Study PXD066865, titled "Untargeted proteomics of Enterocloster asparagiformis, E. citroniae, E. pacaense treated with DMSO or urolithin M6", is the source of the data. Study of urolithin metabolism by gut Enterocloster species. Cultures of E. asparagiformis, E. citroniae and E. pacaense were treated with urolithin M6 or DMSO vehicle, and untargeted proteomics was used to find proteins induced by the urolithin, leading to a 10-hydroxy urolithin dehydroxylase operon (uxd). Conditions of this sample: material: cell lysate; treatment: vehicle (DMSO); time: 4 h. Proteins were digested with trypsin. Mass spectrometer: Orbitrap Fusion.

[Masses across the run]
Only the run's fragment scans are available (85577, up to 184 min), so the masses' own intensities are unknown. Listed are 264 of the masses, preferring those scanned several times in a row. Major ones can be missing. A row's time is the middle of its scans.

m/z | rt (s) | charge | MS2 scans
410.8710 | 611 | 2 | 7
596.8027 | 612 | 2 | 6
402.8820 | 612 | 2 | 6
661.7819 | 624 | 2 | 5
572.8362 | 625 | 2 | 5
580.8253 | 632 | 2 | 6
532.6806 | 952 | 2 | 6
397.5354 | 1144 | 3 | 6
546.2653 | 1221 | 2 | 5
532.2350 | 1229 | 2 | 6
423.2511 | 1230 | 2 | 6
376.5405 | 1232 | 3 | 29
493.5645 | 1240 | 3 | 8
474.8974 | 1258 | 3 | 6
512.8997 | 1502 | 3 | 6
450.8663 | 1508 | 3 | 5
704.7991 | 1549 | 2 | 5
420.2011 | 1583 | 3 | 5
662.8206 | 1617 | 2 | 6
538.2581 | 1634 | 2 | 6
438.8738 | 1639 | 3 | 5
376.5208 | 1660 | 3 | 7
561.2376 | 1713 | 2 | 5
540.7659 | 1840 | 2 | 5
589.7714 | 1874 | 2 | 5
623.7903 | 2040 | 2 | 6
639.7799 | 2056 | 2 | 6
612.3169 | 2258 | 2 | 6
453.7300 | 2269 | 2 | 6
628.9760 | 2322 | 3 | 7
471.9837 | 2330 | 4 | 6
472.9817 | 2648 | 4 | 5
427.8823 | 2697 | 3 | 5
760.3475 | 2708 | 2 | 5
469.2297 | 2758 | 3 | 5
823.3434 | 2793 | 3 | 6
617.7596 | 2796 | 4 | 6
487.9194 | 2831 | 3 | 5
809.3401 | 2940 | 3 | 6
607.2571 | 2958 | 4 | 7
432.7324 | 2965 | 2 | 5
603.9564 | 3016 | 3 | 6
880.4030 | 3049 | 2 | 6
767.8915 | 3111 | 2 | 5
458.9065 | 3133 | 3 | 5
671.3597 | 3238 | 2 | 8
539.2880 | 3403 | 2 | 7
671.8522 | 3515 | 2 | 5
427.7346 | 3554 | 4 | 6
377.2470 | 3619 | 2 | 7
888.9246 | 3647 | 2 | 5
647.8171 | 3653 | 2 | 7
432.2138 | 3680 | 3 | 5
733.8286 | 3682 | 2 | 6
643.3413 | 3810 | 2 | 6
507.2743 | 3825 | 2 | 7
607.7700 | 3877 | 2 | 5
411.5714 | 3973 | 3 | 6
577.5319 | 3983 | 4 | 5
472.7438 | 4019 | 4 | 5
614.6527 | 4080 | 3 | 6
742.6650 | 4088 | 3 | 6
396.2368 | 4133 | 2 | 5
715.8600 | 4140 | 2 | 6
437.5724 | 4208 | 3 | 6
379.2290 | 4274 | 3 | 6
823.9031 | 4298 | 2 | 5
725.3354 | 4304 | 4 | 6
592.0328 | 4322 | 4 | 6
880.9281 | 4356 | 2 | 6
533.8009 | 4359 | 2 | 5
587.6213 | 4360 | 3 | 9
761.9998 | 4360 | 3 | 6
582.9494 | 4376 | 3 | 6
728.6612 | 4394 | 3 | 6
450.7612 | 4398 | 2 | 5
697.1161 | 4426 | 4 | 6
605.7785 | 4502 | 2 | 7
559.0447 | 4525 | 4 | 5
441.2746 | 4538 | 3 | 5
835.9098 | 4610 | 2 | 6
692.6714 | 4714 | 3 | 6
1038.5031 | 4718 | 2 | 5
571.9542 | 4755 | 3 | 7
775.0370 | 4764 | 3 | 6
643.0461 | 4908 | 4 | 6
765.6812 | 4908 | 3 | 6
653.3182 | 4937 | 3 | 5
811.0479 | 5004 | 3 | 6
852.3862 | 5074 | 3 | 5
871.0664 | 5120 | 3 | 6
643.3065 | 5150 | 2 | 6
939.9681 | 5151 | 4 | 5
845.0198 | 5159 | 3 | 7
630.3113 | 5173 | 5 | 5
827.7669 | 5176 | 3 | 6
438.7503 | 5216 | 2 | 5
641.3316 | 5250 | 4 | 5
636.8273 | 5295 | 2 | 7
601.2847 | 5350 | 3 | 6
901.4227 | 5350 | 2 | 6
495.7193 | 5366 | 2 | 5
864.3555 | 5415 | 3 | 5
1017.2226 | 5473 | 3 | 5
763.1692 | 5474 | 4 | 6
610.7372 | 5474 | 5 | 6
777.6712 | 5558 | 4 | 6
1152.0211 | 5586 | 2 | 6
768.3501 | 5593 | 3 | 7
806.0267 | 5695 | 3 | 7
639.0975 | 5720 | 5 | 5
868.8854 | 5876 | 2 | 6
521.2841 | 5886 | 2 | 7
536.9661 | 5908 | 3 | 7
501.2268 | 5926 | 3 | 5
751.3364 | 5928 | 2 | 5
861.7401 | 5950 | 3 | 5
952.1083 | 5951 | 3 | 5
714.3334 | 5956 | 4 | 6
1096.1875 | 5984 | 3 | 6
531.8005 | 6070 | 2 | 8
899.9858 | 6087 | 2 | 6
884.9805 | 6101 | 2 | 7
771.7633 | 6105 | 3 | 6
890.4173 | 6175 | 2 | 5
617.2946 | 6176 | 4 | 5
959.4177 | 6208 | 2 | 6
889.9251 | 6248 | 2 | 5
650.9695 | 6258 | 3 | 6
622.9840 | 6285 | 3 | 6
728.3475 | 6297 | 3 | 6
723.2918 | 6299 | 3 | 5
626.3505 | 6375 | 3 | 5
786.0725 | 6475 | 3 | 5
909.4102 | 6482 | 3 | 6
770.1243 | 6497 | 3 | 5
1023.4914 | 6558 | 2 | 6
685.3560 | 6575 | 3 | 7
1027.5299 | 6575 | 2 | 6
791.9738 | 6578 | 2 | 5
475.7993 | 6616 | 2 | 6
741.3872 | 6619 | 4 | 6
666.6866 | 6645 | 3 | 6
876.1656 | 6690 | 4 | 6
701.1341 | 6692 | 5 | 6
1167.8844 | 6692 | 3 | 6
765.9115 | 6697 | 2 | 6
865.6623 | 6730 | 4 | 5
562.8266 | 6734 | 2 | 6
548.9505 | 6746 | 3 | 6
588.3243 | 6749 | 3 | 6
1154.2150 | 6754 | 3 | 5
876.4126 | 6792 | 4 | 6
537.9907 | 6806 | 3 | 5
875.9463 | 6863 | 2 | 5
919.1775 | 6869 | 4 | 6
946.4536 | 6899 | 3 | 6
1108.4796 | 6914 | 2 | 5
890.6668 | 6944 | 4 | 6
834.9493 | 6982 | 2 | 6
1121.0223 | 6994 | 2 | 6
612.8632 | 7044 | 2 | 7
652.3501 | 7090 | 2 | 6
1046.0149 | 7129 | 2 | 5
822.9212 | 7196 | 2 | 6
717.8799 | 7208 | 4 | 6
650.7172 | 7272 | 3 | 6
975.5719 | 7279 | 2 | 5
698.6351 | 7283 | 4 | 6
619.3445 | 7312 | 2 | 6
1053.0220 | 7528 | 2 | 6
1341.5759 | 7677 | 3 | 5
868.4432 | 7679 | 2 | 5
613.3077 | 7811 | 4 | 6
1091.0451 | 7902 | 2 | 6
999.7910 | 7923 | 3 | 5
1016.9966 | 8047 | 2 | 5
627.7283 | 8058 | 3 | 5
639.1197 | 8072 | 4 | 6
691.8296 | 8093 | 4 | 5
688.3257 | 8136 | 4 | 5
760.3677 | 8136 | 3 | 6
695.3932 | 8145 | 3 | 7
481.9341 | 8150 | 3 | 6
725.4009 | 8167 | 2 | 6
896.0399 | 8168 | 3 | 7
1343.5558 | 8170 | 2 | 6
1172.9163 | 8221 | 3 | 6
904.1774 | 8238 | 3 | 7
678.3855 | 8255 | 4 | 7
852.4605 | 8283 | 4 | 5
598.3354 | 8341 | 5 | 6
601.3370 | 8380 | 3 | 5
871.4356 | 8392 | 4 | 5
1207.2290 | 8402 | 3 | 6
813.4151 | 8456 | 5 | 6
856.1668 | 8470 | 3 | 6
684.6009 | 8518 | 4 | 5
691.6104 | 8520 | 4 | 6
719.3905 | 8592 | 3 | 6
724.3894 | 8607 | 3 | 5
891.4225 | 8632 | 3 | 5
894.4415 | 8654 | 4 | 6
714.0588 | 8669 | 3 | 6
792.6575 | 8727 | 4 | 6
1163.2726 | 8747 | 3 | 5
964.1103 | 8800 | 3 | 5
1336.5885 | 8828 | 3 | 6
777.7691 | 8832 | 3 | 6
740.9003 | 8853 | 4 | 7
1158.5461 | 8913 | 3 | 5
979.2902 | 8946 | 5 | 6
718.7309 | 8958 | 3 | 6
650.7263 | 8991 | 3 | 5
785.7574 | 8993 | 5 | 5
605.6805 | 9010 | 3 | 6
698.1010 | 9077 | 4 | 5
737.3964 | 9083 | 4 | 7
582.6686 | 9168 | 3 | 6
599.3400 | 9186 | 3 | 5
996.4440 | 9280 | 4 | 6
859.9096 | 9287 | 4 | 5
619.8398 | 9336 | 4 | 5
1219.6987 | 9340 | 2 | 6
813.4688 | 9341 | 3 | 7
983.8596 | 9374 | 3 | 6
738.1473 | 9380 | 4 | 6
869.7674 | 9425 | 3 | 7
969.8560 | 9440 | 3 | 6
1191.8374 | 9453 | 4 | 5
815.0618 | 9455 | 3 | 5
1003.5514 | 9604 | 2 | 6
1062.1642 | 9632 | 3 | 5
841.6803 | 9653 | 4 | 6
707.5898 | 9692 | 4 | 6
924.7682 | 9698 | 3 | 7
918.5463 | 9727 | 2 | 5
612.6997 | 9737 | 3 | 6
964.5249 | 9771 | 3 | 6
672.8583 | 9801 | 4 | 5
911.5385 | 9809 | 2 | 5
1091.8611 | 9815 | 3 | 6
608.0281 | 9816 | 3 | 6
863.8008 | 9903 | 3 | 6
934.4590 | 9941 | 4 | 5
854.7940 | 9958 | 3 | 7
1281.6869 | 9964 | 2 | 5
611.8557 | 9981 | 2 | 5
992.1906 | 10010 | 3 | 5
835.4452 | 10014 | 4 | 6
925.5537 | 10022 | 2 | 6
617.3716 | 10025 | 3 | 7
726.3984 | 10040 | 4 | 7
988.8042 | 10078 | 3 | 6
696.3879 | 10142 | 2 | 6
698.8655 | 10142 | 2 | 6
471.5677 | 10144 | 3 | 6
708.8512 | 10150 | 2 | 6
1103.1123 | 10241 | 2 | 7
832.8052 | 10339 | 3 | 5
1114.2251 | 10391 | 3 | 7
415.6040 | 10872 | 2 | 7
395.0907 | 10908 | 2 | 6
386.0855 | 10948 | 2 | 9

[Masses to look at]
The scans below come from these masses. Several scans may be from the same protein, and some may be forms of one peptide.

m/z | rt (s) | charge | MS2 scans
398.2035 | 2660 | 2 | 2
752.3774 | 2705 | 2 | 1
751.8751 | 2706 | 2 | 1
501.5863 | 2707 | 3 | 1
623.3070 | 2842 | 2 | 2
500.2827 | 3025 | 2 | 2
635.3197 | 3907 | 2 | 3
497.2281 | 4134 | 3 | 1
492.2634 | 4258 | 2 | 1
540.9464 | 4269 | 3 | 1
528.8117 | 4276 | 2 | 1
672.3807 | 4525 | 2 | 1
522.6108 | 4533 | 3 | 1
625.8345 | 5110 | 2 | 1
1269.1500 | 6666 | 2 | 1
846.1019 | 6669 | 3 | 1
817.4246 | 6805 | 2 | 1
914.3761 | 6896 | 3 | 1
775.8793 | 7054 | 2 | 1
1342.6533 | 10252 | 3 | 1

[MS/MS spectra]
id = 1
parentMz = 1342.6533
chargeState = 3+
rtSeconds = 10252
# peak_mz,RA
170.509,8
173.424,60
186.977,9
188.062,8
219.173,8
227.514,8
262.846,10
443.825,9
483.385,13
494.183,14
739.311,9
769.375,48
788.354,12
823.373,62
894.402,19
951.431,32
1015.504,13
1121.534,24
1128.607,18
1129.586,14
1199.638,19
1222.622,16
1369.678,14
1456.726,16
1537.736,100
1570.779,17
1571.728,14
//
ID: LIESPGDTEALAGEANPDDTTYLIPAFTGLGAPYWDSR with an M+2 precursor
Confidence: 0.55
Also possible: anything else 0.45
Source protein: Glycerol kinase (WMQ36_02000, A0ABV1D1S6, Enterocloster hominis), if the peptide is right
Assigned peaks: y14(2+) at 769.375; y6 at 823.373; y7 at 894.402; y8 at 951.431; y10 at 1121.534; y14 at 1537.736

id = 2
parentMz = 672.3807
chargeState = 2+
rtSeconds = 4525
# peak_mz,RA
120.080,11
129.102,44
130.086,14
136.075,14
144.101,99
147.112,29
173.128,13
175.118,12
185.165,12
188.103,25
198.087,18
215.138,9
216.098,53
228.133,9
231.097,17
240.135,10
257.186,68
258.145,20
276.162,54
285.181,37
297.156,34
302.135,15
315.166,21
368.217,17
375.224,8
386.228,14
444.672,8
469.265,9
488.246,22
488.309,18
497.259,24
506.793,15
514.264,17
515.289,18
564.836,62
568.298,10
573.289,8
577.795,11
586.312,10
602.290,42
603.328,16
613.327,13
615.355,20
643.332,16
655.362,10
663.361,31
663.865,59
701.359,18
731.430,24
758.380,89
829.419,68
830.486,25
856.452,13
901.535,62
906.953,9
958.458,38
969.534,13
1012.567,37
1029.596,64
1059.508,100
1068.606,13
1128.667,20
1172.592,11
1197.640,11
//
ID: NTVQAVKDLVEK
Confidence: 0.99
Also possible: -
Source protein: Glycerol kinase (WMQ36_02000, A0ABV1D1S6, Enterocloster hominis)
Assigned peaks: y1-18 at 129.102; y1-17 at 130.086; y1 at 147.112; a2 at 188.103; b2-18 at 198.087; b2 at 216.098; VQ internal at 228.133; y2-18 at 258.145; b3-18 at 297.156; b3 at 315.166; y3 at 375.224; y4 at 488.309; y9-17(2+) at 506.793; b5 at 514.264; y10(2+) at 564.836; y5-17 at 586.312; y5 at 603.328; b6 at 613.327; y11(2+) at 615.355; p-17(2+) at 663.865; y6 at 731.430; y7 at 830.486; b8 at 856.452; y8 at 901.535; b9 at 969.534; y9-17 at 1012.567; y9 at 1029.596; b10 at 1068.606; y10 at 1128.667; b11 at 1197.640

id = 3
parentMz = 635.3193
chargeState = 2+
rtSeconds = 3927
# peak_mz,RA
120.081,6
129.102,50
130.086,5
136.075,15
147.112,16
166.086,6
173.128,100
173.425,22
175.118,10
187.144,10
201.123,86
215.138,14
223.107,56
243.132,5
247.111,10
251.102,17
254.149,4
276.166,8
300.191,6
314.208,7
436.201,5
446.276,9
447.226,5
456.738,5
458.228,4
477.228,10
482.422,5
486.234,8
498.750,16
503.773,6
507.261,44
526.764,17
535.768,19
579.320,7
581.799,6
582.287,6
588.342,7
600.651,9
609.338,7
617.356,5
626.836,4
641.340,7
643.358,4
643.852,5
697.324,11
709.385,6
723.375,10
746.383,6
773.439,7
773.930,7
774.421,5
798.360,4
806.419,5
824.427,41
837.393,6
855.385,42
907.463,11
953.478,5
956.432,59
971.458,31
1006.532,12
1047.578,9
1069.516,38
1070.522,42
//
ID: TVITGTFNDSSK
Confidence: 0.99
Also possible: -
Source protein: BMP family protein (WMQ36_10755, A0ABV1D4X5, Enterocloster hominis)
Assigned peaks: imm. F at 120.081; y1-18 at 129.102; y1-17 at 130.086; y1 at 147.112; a2 at 173.128; b2 at 201.123; b3 at 314.208; y4 at 436.201; y7 at 798.360; y8 at 855.385; y9 at 956.432; y10 at 1069.516; y10 13C at 1070.522

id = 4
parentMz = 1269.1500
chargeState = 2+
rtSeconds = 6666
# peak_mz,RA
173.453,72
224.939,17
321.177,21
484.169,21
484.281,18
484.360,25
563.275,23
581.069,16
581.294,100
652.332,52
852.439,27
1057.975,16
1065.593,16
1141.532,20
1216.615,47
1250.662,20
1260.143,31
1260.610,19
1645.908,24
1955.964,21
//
ID: SGEFGGLENPGLKEGVISIAPYSSK with an M+1 precursor
Confidence: 0.90
Also possible: -
Source protein: BMP family protein (WMQ36_10755, A0ABV1D4X5, Enterocloster hominis)
Assigned peaks: y3 at 321.177; y5-18 at 563.275; y5 at 581.294; y6 at 652.332; y8 at 852.439; b12-17 at 1141.532; y24-17(2+) at 1216.615; y12 at 1250.662; p-17(2+) at 1260.143; y16 at 1645.908

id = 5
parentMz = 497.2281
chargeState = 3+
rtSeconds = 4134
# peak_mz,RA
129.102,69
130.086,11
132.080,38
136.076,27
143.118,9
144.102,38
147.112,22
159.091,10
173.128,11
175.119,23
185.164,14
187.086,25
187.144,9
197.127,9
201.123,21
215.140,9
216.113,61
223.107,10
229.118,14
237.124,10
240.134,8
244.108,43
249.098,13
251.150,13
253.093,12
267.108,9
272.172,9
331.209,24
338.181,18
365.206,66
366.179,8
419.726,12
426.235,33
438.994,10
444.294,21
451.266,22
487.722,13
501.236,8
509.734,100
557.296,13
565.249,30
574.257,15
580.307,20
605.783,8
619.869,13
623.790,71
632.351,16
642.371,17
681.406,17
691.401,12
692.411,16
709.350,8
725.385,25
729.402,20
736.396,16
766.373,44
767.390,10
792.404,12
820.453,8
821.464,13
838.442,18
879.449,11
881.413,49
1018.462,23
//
ID: GWVEHDGEEIYR
Confidence: 0.99
Also possible: -
Source protein: Glycerol kinase (WMQ36_02000, A0ABV1D1S6, Enterocloster hominis)
Assigned peaks: imm. Y at 136.076; imm. W at 159.091; y1 at 175.119; VE-28 internal at 201.123; a2 at 216.113; VE internal at 229.118; b2 at 244.108; EH-18 internal at 249.098; HD internal at 253.093; EH internal at 267.108; y2 at 338.181; VEH internal at 366.179; y3 at 451.266; y8(2+) at 509.734; y9-18(2+) at 565.249; y9(2+) at 574.257; y4 at 580.307; y10(2+) at 623.790; y5 at 709.350; y6 at 766.373; y8 at 1018.462

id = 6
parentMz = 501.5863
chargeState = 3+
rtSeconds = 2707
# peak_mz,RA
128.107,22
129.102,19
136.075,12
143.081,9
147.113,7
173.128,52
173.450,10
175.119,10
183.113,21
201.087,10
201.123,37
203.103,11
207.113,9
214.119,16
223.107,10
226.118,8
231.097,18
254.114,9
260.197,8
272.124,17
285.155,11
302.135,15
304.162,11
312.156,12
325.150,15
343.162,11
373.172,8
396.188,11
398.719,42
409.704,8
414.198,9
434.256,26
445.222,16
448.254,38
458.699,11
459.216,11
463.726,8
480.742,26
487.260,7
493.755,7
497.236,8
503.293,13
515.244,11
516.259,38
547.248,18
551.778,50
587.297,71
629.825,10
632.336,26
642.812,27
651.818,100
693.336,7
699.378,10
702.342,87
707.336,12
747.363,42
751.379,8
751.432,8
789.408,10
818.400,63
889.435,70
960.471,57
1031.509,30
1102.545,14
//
ID: VTEAAAAAADEAREK
Confidence: 0.99
Also possible: -
Source protein: BMP family protein (WMQ36_10755, A0ABV1D4X5, Enterocloster hominis)
Assigned peaks: y1-18 at 129.102; AA internal at 143.081; y1 at 147.113; a2 at 173.128; b2-18 at 183.113; EA internal at 201.087; b2 at 201.123; TE-28 internal at 203.103; AAA internal at 214.119; TE internal at 231.097; EAA-18 internal at 254.114; EAA internal at 272.124; AAAA internal at 285.155; TEA internal at 302.135; b3-18 at 312.156; EAAA internal at 343.162; TEAA internal at 373.172; y7(2+) at 409.704; y8(2+) at 445.222; y9(2+) at 480.742; y4 at 503.293; y10(2+) at 516.259; y11(2+) at 551.778; y12(2+) at 587.297; y5 at 632.336; y13-18(2+) at 642.812; y13(2+) at 651.818; y14-18(2+) at 693.336; y14(2+) at 702.342; y6 at 747.363; y7 at 818.400; y8 at 889.435; y9 at 960.471; y10 at 1031.509; y11 at 1102.545

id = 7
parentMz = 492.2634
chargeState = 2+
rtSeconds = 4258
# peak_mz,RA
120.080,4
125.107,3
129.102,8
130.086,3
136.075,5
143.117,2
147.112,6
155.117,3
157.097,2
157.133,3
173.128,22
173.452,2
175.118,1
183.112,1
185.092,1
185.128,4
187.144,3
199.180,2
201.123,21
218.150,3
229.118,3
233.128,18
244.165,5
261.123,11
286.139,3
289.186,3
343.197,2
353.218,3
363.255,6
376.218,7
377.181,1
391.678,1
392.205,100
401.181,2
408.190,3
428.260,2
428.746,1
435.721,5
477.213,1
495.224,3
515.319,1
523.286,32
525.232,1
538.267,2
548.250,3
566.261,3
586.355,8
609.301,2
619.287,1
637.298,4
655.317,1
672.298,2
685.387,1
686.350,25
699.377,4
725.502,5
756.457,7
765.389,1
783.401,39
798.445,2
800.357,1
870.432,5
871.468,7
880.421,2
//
ID: LSPYFSAAK
Confidence: 0.99
Also possible: -
Source protein: Glycerol kinase (WMQ36_02000, A0ABV1D1S6, Enterocloster hominis)
Assigned peaks: imm. F at 120.080; y1-18 at 129.102; y1-17 at 130.086; imm. Y at 136.075; y1 at 147.112; SP-28 internal at 157.097; a2 at 173.128; b2-18 at 183.112; SP internal at 185.092; b2 at 201.123; y2 at 218.150; PY-28 internal at 233.128; PY internal at 261.123; y3 at 289.186; y4 at 376.218; FSAA internal at 377.181; y7(2+) at 392.205; PYF internal at 408.190; y8(2+) at 435.721; SPYF internal at 495.224; y5 at 523.286; PYFSA internal at 566.261; PYFSAA internal at 637.298; y6 at 686.350; y7-18 at 765.389; y7 at 783.401; y8 at 870.432

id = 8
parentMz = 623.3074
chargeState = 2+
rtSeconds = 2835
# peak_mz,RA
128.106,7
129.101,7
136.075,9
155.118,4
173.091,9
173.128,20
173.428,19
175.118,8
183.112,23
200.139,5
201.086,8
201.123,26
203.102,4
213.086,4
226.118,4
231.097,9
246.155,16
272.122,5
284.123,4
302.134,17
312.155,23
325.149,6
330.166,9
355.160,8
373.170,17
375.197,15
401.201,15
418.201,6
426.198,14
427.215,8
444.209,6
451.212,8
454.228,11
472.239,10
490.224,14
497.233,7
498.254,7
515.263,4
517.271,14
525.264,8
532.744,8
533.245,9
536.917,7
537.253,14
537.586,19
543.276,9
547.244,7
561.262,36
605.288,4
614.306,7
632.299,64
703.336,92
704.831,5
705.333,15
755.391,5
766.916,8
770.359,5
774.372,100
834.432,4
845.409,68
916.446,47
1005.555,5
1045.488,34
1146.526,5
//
Against scan 6, the neutral mass is about 257.14 Da lighter. Recurring here: scan 6's b2. Moved by the same mass: that scan's y4 to 246.155 (y2 here), y5 to 375.197 (y3 here), y6 to 490.224 (y4 here), y7 to 561.262 (y5 here), y8 to 632.299 (y6 here).
ID: VTEAAAAAADEAR
Confidence: 0.99
Also possible: -
Source protein: BMP family protein (WMQ36_10755, A0ABV1D4X5, Enterocloster hominis)
Assigned peaks: EA-28 internal at 173.091; a2 at 173.128; y1 at 175.118; b2-18 at 183.112; EA internal at 201.086; b2 at 201.123; TE-28 internal at 203.102; TE-18 internal at 213.086; TE internal at 231.097; y2 at 246.155; EAA internal at 272.122; TEA-18 internal at 284.123; TEA internal at 302.134; b3-18 at 312.155; b3 at 330.166; TEAA internal at 373.170; y3 at 375.197; b4 at 401.201; b5-18 at 454.228; b5 at 472.239; y4 at 490.224; b6-18 at 525.264; b6 at 543.276; y5 at 561.262; y6 at 632.299; y7 at 703.336; y8 at 774.372; y9 at 845.409; y10 at 916.446; y11 at 1045.488; y12 at 1146.526

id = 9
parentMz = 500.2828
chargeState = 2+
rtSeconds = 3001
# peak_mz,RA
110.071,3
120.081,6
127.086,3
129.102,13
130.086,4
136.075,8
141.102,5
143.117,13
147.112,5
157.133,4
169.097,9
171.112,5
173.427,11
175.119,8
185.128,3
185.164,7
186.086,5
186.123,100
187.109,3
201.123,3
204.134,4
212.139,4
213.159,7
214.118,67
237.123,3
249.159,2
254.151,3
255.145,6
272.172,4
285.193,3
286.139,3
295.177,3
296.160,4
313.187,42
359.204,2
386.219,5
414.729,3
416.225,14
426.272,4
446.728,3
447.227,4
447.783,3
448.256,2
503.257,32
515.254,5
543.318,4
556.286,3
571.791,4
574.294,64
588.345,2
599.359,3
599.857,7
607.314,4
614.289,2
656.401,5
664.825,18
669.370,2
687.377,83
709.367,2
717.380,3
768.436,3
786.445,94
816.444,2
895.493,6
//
ID: NVVLASGSPR
Confidence: 0.99
Also possible: -
Source protein: dTTP/UTP pyrophosphatase (maf, C0CY85, [Clostridium] asparagiforme)
Assigned peaks: LA-28 internal at 157.133; y1 at 175.119; LA internal at 185.128; VL-28 internal at 185.164; a2 at 186.123; VL internal at 213.159; b2 at 214.118; y2-17 at 255.145; y2 at 272.172; a3 at 285.193; b3-18 at 295.177; b3-17 at 296.160; b3 at 313.187; y3 at 359.204; y4 at 416.225; b4 at 426.272; y5 at 503.257; y6-18 at 556.286; y6 at 574.294; y7-18 at 669.370; y7 at 687.377; y8-18 at 768.436; y8 at 786.445

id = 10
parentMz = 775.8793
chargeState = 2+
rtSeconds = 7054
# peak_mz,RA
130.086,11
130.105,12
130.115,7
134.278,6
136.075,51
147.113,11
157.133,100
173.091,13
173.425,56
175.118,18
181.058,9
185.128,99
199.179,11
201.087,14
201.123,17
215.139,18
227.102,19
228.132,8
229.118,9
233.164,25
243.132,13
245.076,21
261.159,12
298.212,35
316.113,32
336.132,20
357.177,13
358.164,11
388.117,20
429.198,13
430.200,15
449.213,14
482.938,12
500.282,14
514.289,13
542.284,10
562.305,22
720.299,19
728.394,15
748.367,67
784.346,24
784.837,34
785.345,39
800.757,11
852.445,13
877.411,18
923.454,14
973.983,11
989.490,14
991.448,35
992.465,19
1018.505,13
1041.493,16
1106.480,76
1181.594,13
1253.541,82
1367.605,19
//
ID: ALLFDNEGELIC[+58.0055]R
Confidence: 0.90
Also possible: -
Source protein: Glycerol kinase (WMQ36_02000, A0ABV1D1S6, Enterocloster hominis)
Assigned peaks: a2 at 157.133; y1 at 175.118; b2 at 185.128; EL-28 internal at 215.139; LF-28 internal at 233.164; EL internal at 243.132; LF internal at 261.159; b3 at 298.212; EGE internal at 316.113; y2 at 336.132; EGEL internal at 429.198; y7-18(2+) at 430.200; y3 at 449.213; y4 at 562.305; y6 at 748.367; y7 at 877.411; y8 at 991.448; y9 at 1106.480; y10 at 1253.541

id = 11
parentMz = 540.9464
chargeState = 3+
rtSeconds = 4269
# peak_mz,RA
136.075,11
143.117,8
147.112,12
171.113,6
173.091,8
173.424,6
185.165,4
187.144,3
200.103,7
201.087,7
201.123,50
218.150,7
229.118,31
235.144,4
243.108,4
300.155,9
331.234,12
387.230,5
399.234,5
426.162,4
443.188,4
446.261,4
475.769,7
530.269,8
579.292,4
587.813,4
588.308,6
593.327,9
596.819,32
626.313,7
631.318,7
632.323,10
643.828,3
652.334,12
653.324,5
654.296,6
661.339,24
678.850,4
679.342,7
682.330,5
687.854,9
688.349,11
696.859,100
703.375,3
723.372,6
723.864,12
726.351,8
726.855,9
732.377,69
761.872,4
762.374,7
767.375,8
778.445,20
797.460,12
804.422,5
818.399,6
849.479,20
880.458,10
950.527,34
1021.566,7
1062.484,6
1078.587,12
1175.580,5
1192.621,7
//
ID: AVEEAGYGAAVKGAEAK
Confidence: 0.55
Also possible: anything else 0.45
Source protein: P-type Cu(+) transporter (CLOSTASPAR_05938, C0D9I8, [Clostridium] asparagiforme), if the peptide is right
Assigned peaks: imm. Y at 136.075; a2 at 143.117; y1 at 147.112; b2 at 171.113; GAA internal at 200.103; y2-17 at 201.123; y2 at 218.150; b3 at 300.155; y8(2+) at 387.230; y13-18(2+) at 587.813; y13-17(2+) at 588.308; y13(2+) at 596.819; y14-18(2+) at 652.334; y14(2+) at 661.339; y13 at 1192.621

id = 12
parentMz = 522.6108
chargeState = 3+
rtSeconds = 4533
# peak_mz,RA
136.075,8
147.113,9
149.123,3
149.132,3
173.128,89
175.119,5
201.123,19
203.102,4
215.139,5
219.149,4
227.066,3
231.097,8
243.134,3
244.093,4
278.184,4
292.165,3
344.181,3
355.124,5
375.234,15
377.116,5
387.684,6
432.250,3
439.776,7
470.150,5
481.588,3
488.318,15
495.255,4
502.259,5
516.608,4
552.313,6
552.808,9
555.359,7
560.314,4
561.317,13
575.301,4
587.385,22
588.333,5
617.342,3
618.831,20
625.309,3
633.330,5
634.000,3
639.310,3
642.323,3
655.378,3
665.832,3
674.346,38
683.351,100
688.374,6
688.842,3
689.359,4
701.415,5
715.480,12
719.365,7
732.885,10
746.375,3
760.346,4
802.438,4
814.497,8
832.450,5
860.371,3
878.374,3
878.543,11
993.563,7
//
ID: TVEDQDYKVISIR
Confidence: 0.99
Also possible: -
Source protein: P-type Cu(+) transporter (CLOSTASPAR_05938, C0D9I8, [Clostridium] asparagiforme)
Assigned peaks: imm. Y at 136.075; a2 at 173.128; y1 at 175.119; b2 at 201.123; DQ internal at 244.093; YK internal at 292.165; y3 at 375.234; y7(2+) at 439.776; y4 at 488.318; p-18(3+) at 516.608; y9-18(2+) at 552.313; y9-17(2+) at 552.808; y9(2+) at 561.317; y5 at 587.385; y10(2+) at 618.831; y11-18(2+) at 674.346; y11(2+) at 683.351; y6 at 715.480; y12(2+) at 732.885; y7 at 878.543; y8 at 993.563
Apparently also in the isolation window: TELIAAVAEK [z=2] - y1 at 147.113; b2 at 231.097; b3 at 344.181; y6 at 588.333; y7 at 701.415; y8 at 814.497

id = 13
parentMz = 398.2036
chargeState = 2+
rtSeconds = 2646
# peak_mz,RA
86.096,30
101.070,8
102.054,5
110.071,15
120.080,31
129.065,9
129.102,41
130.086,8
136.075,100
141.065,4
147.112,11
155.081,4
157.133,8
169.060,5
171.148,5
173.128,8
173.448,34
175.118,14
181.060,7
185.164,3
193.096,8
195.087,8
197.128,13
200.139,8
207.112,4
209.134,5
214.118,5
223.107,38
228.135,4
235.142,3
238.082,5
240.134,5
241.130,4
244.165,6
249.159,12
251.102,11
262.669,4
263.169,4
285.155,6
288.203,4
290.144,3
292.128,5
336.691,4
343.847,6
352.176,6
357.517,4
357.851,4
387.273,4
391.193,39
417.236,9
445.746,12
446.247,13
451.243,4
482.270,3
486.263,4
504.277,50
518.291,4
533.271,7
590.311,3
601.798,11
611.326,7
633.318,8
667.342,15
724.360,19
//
ID: GAYITDR
Confidence: 0.70
Also possible: anything else 0.30
Source protein: Glycerol kinase (WMQ36_02000, A0ABV1D1S6, Enterocloster hominis), if the peptide is right
Assigned peaks: imm. L/I at 86.096; a2 at 101.070; b2 at 129.065; imm. Y at 136.075; y1 at 175.118; y2 at 290.144; b3 at 292.128; y3 at 391.193; y4-18 at 486.263; y4 at 504.277; y5 at 667.342

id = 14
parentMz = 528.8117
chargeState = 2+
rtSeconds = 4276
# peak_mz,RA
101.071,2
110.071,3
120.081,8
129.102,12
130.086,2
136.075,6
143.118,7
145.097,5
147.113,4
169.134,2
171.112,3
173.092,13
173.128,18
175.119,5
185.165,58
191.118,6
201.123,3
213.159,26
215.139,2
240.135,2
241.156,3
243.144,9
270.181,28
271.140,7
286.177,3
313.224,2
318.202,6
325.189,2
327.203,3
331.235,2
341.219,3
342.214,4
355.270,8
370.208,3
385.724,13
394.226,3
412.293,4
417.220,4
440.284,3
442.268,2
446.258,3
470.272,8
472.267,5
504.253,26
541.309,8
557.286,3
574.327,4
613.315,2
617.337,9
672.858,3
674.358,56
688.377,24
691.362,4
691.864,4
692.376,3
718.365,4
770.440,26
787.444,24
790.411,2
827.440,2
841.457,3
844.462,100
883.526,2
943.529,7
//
ID: IVGLGISNQR
Confidence: 0.99
Also possible: -
Source protein: Glycerol kinase (WMQ36_02000, A0ABV1D1S6, Enterocloster hominis)
Assigned peaks: imm. Q at 101.071; GL-28 internal at 143.118; GL internal at 171.112; IS-28 internal at 173.128; y1 at 175.119; a2 at 185.165; IS internal at 201.123; b2 at 213.159; b3 at 270.181; VGLG internal at 327.203; GLGI internal at 341.219; y7(2+) at 394.226; a5 at 412.293; y3 at 417.220; b5 at 440.284; y9(2+) at 472.267; y4 at 504.253; y5 at 617.337; y6 at 674.358; y7 at 787.444; y8-17 at 827.440; y8 at 844.462; y9 at 943.529
Apparently also in the isolation window: GGGVVFAPTPR [z=2] - b4 at 271.140; b5 at 370.208; y4 at 470.272; y5 at 541.309; y6 at 688.377

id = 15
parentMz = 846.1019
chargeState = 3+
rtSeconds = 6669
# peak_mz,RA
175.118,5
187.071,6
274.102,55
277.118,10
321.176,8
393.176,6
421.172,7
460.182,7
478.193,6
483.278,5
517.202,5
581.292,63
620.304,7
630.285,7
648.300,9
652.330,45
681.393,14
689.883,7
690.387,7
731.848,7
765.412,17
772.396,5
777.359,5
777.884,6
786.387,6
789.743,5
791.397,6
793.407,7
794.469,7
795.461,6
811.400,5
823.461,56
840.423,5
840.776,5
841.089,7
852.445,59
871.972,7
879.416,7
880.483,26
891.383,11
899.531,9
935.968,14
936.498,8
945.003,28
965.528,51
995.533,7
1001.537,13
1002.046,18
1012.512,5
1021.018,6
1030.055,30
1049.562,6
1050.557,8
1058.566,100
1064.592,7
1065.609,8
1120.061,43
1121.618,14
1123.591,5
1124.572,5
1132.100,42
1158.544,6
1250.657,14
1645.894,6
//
ID: SGEFGGLENPGLKEGVISIAPYSSK
Confidence: 0.99
Also possible: -
Source protein: BMP family protein (WMQ36_10755, A0ABV1D4X5, Enterocloster hominis)
Assigned peaks: GE internal at 187.071; b3 at 274.102; EF internal at 277.118; y3 at 321.176; a4 at 393.176; b4 at 421.172; b5-18 at 460.182; b5 at 478.193; b6-18 at 517.202; y5 at 581.292; a7 at 620.304; b7-18 at 630.285; b7 at 648.300; y6 at 652.330; y13(2+) at 689.883; y13(2+) 13C at 690.387; y7 at 765.412; b16(2+) at 786.387; y16(2+) at 823.461; p-17(3+) at 840.423; y8 at 852.445; y17-17(2+) at 871.972; y17(2+) at 880.483; b9 at 891.383; y18-17(2+) at 936.498; y18(2+) at 945.003; y9 at 965.528; y19(2+) at 1001.537; y19(2+) 13C at 1002.046; y20(2+) at 1030.055; y21-18(2+) at 1049.562; y21(2+) at 1058.566; y10 at 1064.592; y11 at 1121.618; y22-17(2+) at 1123.591; y22(2+) at 1132.100; b12 at 1158.544; y12 at 1250.657

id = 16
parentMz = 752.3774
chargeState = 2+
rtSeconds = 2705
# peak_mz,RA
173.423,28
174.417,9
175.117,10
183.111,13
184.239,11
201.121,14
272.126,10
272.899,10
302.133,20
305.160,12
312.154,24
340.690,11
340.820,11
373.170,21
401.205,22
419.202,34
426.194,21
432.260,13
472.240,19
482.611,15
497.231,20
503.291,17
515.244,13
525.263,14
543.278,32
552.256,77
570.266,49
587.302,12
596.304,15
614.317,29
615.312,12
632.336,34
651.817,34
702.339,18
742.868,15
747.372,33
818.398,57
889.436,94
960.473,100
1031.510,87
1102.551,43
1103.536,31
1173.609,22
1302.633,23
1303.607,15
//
ID: VTEAAAAAADEAREK with an M+1 precursor
Confidence: 0.99
Also possible: -
Source protein: BMP family protein (WMQ36_10755, A0ABV1D4X5, Enterocloster hominis)
Assigned peaks: b2-18 at 183.111; b2 at 201.121; EAA internal at 272.126; TEA internal at 302.133; b3-18 at 312.154; TEAA internal at 373.170; b4 at 401.205; y3 at 432.260; b5 at 472.240; y4 at 503.291; b6-18 at 525.263; b6 at 543.278; y12(2+) at 587.302; b7-18 at 596.304; b7 at 614.317; y5-17 at 615.312; y5 at 632.336; y13(2+) at 651.817; y14(2+) at 702.339; p-18(2+) at 742.868; y6 at 747.372; y7 at 818.398; y8 at 889.436; y9 at 960.473; y10 at 1031.510; y11 at 1102.551; y12 at 1173.609; y13 at 1302.633

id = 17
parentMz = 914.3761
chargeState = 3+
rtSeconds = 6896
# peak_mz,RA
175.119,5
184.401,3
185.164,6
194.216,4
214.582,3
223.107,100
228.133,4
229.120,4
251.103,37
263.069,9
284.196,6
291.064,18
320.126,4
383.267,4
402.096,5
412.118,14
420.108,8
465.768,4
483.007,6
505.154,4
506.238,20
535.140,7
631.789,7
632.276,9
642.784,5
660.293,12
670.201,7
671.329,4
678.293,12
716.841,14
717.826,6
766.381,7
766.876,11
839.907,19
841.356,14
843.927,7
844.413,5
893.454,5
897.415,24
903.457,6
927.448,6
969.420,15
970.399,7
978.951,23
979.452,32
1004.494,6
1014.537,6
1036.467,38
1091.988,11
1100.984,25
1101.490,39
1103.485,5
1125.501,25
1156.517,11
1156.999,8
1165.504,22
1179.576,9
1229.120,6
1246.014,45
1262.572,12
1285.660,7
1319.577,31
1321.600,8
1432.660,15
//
ID: SYC[+58.0055]EEDYDFVIGHGVQYGDAC[+58.0055]VR
Confidence: 0.90
Also possible: -
Source protein: BMP family protein (WMQ36_10755, A0ABV1D4X5, Enterocloster hominis)
Assigned peaks: y1 at 175.119; a2 at 223.107; VQ internal at 228.133; b2 at 251.103; C[+58.0055]E-28 internal at 263.069; C[+58.0055]E internal at 291.064; C[+58.0055]EE-18 internal at 402.096; b3 at 412.118; C[+58.0055]EE internal at 420.108; y4 at 506.238; y11(2+) at 631.789; y12(2+) at 660.293; b5 at 670.201; y6 at 678.293; y13(2+) at 716.841; y14(2+) at 766.381; y15(2+) at 839.907; y7 at 841.356; y16(2+) at 897.415; y8 at 969.420; y17(2+) at 978.951; y17(2+) 13C at 979.452; y18(2+) at 1036.467; y19-18(2+) at 1091.988; y19(2+) at 1100.984; y19(2+) 13C at 1101.490; y10 at 1125.501; y20-18(2+) at 1156.517; y20-17(2+) at 1156.999; y20(2+) at 1165.504; y21(2+) at 1246.014; y11 at 1262.572; y12 at 1319.577; y13 at 1432.660

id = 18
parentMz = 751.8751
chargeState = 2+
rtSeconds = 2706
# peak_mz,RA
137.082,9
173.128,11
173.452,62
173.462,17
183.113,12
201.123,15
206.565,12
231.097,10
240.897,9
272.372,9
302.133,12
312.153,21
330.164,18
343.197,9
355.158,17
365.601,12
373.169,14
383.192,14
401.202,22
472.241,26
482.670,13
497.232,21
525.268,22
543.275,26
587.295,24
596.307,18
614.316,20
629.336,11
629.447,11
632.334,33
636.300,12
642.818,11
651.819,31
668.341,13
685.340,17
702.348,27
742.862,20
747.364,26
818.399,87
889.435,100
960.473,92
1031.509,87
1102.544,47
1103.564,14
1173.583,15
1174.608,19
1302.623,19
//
Same neutral mass as scan 6, at another charge and at about the same time. Recurring here: that scan's y7, y8, y9, y10, y11, y12(2+), y13(2+) and y14(2+).
ID: VTEAAAAAADEAREK
Confidence: 0.99
Also possible: -
Source protein: BMP family protein (WMQ36_10755, A0ABV1D4X5, Enterocloster hominis)
Assigned peaks: a2 at 173.128; b2-18 at 183.113; b2 at 201.123; TE internal at 231.097; TEA internal at 302.133; b3-18 at 312.153; b3 at 330.164; TEAA internal at 373.169; b4-18 at 383.192; b4 at 401.202; b5 at 472.241; b6-18 at 525.268; b6 at 543.275; y12(2+) at 587.295; b7-18 at 596.307; b7 at 614.316; y5 at 632.334; y13-18(2+) at 642.818; y13(2+) at 651.819; y14(2+) at 702.348; p-18(2+) at 742.862; y6 at 747.364; y7 at 818.399; y8 at 889.435; y9 at 960.473; y10 at 1031.509; y11 at 1102.544; y12 at 1173.583; y13 at 1302.623

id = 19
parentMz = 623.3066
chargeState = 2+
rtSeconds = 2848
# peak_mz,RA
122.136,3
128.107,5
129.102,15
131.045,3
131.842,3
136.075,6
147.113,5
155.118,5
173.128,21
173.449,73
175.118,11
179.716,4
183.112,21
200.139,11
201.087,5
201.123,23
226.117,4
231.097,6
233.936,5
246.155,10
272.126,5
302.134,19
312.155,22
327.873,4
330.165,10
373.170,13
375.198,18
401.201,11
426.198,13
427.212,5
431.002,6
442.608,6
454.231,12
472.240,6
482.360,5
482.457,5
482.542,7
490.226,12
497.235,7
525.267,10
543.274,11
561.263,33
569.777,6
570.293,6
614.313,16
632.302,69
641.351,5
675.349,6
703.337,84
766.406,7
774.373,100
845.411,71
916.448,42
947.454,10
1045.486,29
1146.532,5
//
The same precursor as scan 8 and at about the same time. The peaks in common include that scan's y5, y6, y7, y8, y9, y10, y11 and y12.
ID: VTEAAAAAADEAR
Confidence: 0.99
Also possible: -
Source protein: BMP family protein (WMQ36_10755, A0ABV1D4X5, Enterocloster hominis)
Assigned peaks: a2 at 173.128; y1 at 175.118; b2-18 at 183.112; EA internal at 201.087; b2 at 201.123; TE internal at 231.097; y2 at 246.155; TEA internal at 302.134; b3-18 at 312.155; b3 at 330.165; TEAA internal at 373.170; y3 at 375.198; b4 at 401.201; b5-18 at 454.231; b5 at 472.240; y4 at 490.226; b6-18 at 525.267; b6 at 543.274; y5 at 561.263; b7 at 614.313; y6 at 632.302; y7 at 703.337; y8 at 774.373; y9 at 845.411; y10 at 916.448; y11 at 1045.486; y12 at 1146.532

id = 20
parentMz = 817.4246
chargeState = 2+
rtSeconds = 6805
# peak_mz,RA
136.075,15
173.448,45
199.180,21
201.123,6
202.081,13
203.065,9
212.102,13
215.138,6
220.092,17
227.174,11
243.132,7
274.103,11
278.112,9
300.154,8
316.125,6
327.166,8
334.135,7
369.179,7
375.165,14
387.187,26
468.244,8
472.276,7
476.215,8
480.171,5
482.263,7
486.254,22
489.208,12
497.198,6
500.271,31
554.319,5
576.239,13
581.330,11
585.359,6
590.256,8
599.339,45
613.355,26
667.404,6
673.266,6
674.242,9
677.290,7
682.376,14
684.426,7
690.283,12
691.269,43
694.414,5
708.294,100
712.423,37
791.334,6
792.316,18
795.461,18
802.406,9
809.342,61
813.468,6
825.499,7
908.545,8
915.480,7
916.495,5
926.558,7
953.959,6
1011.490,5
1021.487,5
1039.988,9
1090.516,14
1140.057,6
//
ID: IISGEIVLTPNYNSN
Confidence: 0.99
Also possible: -
Source protein: BMP family protein (WMQ36_10755, A0ABV1D4X5, Enterocloster hominis)
Assigned peaks: imm. Y at 136.075; a2 at 199.180; IS internal at 201.123; y2-18 at 202.081; y2-17 at 203.065; PN internal at 212.102; LT internal at 215.138; y2 at 220.092; b2 at 227.174; EI internal at 243.132; SGE internal at 274.103; NY internal at 278.112; GEI internal at 300.154; y3-18 at 316.125; y3 at 334.135; PNY internal at 375.165; ISGE internal at 387.187; a5 at 472.276; TPNY internal at 476.215; y4-17 at 480.171; b5-18 at 482.263; PNYN internal at 489.208; y4 at 497.198; b5 at 500.271; PNYNS internal at 576.239; a6 at 585.359; b6 at 613.355; a7 at 684.426; y6-18 at 690.283; y6-17 at 691.269; b7-18 at 694.414; y6 at 708.294; b7 at 712.423; y7-18 at 791.334; y7-17 at 792.316; y7 at 809.342; b8 at 825.499; b9-18 at 908.545; b9 at 926.558; y9 at 1021.487

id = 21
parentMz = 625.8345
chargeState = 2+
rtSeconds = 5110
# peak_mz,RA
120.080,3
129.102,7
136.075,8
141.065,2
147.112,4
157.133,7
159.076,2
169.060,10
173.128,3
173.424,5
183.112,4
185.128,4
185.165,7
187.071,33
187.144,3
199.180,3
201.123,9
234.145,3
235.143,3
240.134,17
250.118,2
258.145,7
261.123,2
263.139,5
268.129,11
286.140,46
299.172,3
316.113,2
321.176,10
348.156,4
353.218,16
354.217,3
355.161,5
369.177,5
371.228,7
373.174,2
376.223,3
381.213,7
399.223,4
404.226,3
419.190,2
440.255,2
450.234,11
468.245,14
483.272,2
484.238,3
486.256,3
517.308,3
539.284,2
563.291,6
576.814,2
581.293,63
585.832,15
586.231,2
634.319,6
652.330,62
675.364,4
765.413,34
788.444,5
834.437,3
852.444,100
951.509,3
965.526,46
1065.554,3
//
Relative to scan 15, the neutral mass is about 1285.63 Da lighter. Recurring here: scan 15's y3, y5, y6, y7, y8 and y9.
ID: EGVISIAPYSSK
Confidence: 0.99
Also possible: -
Source protein: BMP family protein (WMQ36_10755, A0ABV1D4X5, Enterocloster hominis)
Assigned peaks: y1-18 at 129.102; imm. Y at 136.075; y1 at 147.112; IA-28 internal at 157.133; a2 at 159.076; b2-18 at 169.060; IS-28 internal at 173.128; IS-18 internal at 183.112; IA internal at 185.128; b2 at 187.071; IS internal at 201.123; y2 at 234.145; a3 at 258.145; PY internal at 261.123; b3-18 at 268.129; b3 at 286.140; y3 at 321.176; PYS internal at 348.156; a4 at 371.228; b4-18 at 381.213; b4 at 399.223; APYS internal at 419.190; b5-18 at 468.245; y9(2+) at 483.272; y4 at 484.238; b5 at 486.256; y5 at 581.293; y6-18 at 634.319; y6 at 652.330; y7 at 765.413; y8-18 at 834.437; y8 at 852.444; y9 at 965.526

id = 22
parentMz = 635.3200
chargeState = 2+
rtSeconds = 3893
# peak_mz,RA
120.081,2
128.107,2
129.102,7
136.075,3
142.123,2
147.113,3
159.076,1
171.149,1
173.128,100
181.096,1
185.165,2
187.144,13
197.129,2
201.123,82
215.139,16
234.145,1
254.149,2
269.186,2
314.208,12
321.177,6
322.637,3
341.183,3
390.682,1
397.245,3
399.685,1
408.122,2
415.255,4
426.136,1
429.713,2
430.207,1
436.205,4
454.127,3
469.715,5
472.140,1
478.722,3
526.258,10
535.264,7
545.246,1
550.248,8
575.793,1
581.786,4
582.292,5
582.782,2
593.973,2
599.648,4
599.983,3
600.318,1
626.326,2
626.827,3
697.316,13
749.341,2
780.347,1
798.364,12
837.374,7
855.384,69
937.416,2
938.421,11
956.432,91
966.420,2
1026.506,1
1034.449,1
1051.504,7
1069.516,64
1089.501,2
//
The same precursor as scan 3. Recurring here: scan 3's b2, b3, y1, y4, y7, y8, y9 and y10.
ID: TVITGTFNDSSK
Confidence: 0.99
Also possible: -
Source protein: BMP family protein (WMQ36_10755, A0ABV1D4X5, Enterocloster hominis)
Assigned peaks: imm. F at 120.081; y1-18 at 129.102; y1 at 147.113; TG internal at 159.076; a2 at 173.128; IT-28 internal at 187.144; IT-18 internal at 197.129; b2 at 201.123; IT internal at 215.139; y2 at 234.145; b3 at 314.208; y3 at 321.177; y7-18(2+) at 390.682; b4-18 at 397.245; y7(2+) at 399.685; b4 at 415.255; y4 at 436.205; y9-18(2+) at 469.715; y9(2+) at 478.722; y10-18(2+) at 526.258; y10(2+) at 535.264; y5 at 550.248; y11-18(2+) at 575.793; y6 at 697.316; y7-18 at 780.347; y7 at 798.364; y8-18 at 837.374; y8 at 855.384; y9-18 at 938.421; y9 at 956.432; y10-18 at 1051.504; y10 at 1069.516

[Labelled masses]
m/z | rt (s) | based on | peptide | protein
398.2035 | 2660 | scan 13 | GAYITDR (uncertain) | Glycerol kinase (A0ABV1D1S6), if the peptide is right
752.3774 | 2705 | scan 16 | VTEAAAAAADEAREK with an M+1 precursor | BMP family protein (A0ABV1D4X5)
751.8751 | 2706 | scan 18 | VTEAAAAAADEAREK | BMP family protein (A0ABV1D4X5)
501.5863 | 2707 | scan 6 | VTEAAAAAADEAREK | BMP family protein (A0ABV1D4X5)
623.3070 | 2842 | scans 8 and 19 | VTEAAAAAADEAR | BMP family protein (A0ABV1D4X5)
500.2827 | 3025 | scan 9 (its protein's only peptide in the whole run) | NVVLASGSPR | maf (rests on one peptide)
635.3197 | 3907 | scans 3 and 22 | TVITGTFNDSSK | BMP family protein (A0ABV1D4X5)
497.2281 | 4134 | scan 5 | GWVEHDGEEIYR | Glycerol kinase (A0ABV1D1S6)
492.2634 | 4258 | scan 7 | LSPYFSAAK | Glycerol kinase (A0ABV1D1S6)
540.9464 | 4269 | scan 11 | AVEEAGYGAAVKGAEAK (uncertain) | P-type Cu(+) transporter (C0D9I8), if the peptide is right
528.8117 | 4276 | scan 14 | IVGLGISNQR | Glycerol kinase (A0ABV1D1S6)
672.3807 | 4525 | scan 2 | NTVQAVKDLVEK | Glycerol kinase (A0ABV1D1S6)
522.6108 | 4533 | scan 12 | TVEDQDYKVISIR | P-type Cu(+) transporter (C0D9I8)
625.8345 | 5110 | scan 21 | EGVISIAPYSSK | BMP family protein (A0ABV1D4X5)
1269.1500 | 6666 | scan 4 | SGEFGGLENPGLKEGVISIAPYSSK with an M+1 precursor | BMP family protein (A0ABV1D4X5)
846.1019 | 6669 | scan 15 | SGEFGGLENPGLKEGVISIAPYSSK | BMP family protein (A0ABV1D4X5)
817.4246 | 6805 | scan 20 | IISGEIVLTPNYNSN | BMP family protein (A0ABV1D4X5)
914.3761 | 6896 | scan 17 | SYC[+58.0055]EEDYDFVIGHGVQYGDAC[+58.0055]VR | BMP family protein (A0ABV1D4X5)
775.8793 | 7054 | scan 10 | ALLFDNEGELIC[+58.0055]R | Glycerol kinase (A0ABV1D1S6)
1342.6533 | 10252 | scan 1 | LIESPGDTEALAGEANPDDTTYLIPAFTGLGAPYWDSR with an M+2 precursor (uncertain) | Glycerol kinase (A0ABV1D1S6), if the peptide is right

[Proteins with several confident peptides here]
- Scans 2, 5, 7, 10 and 14: 5 peptides of Glycerol kinase (WMQ36_02000, A0ABV1D1S6, Enterocloster hominis). These scans cover residues 18-30, 43-66, 74-83 and 132-140 of its 492 residues. Scans 1 and 13 may belong here too.
- Scans 3, 4, 6, 8, 15, 16, 17, 18, 19, 20, 21 and 22: 7 peptides of BMP family protein (WMQ36_10755, A0ABV1D4X5, Enterocloster hominis). These scans cover residues 18-40, 126-137 and 212-266 of its 266 residues.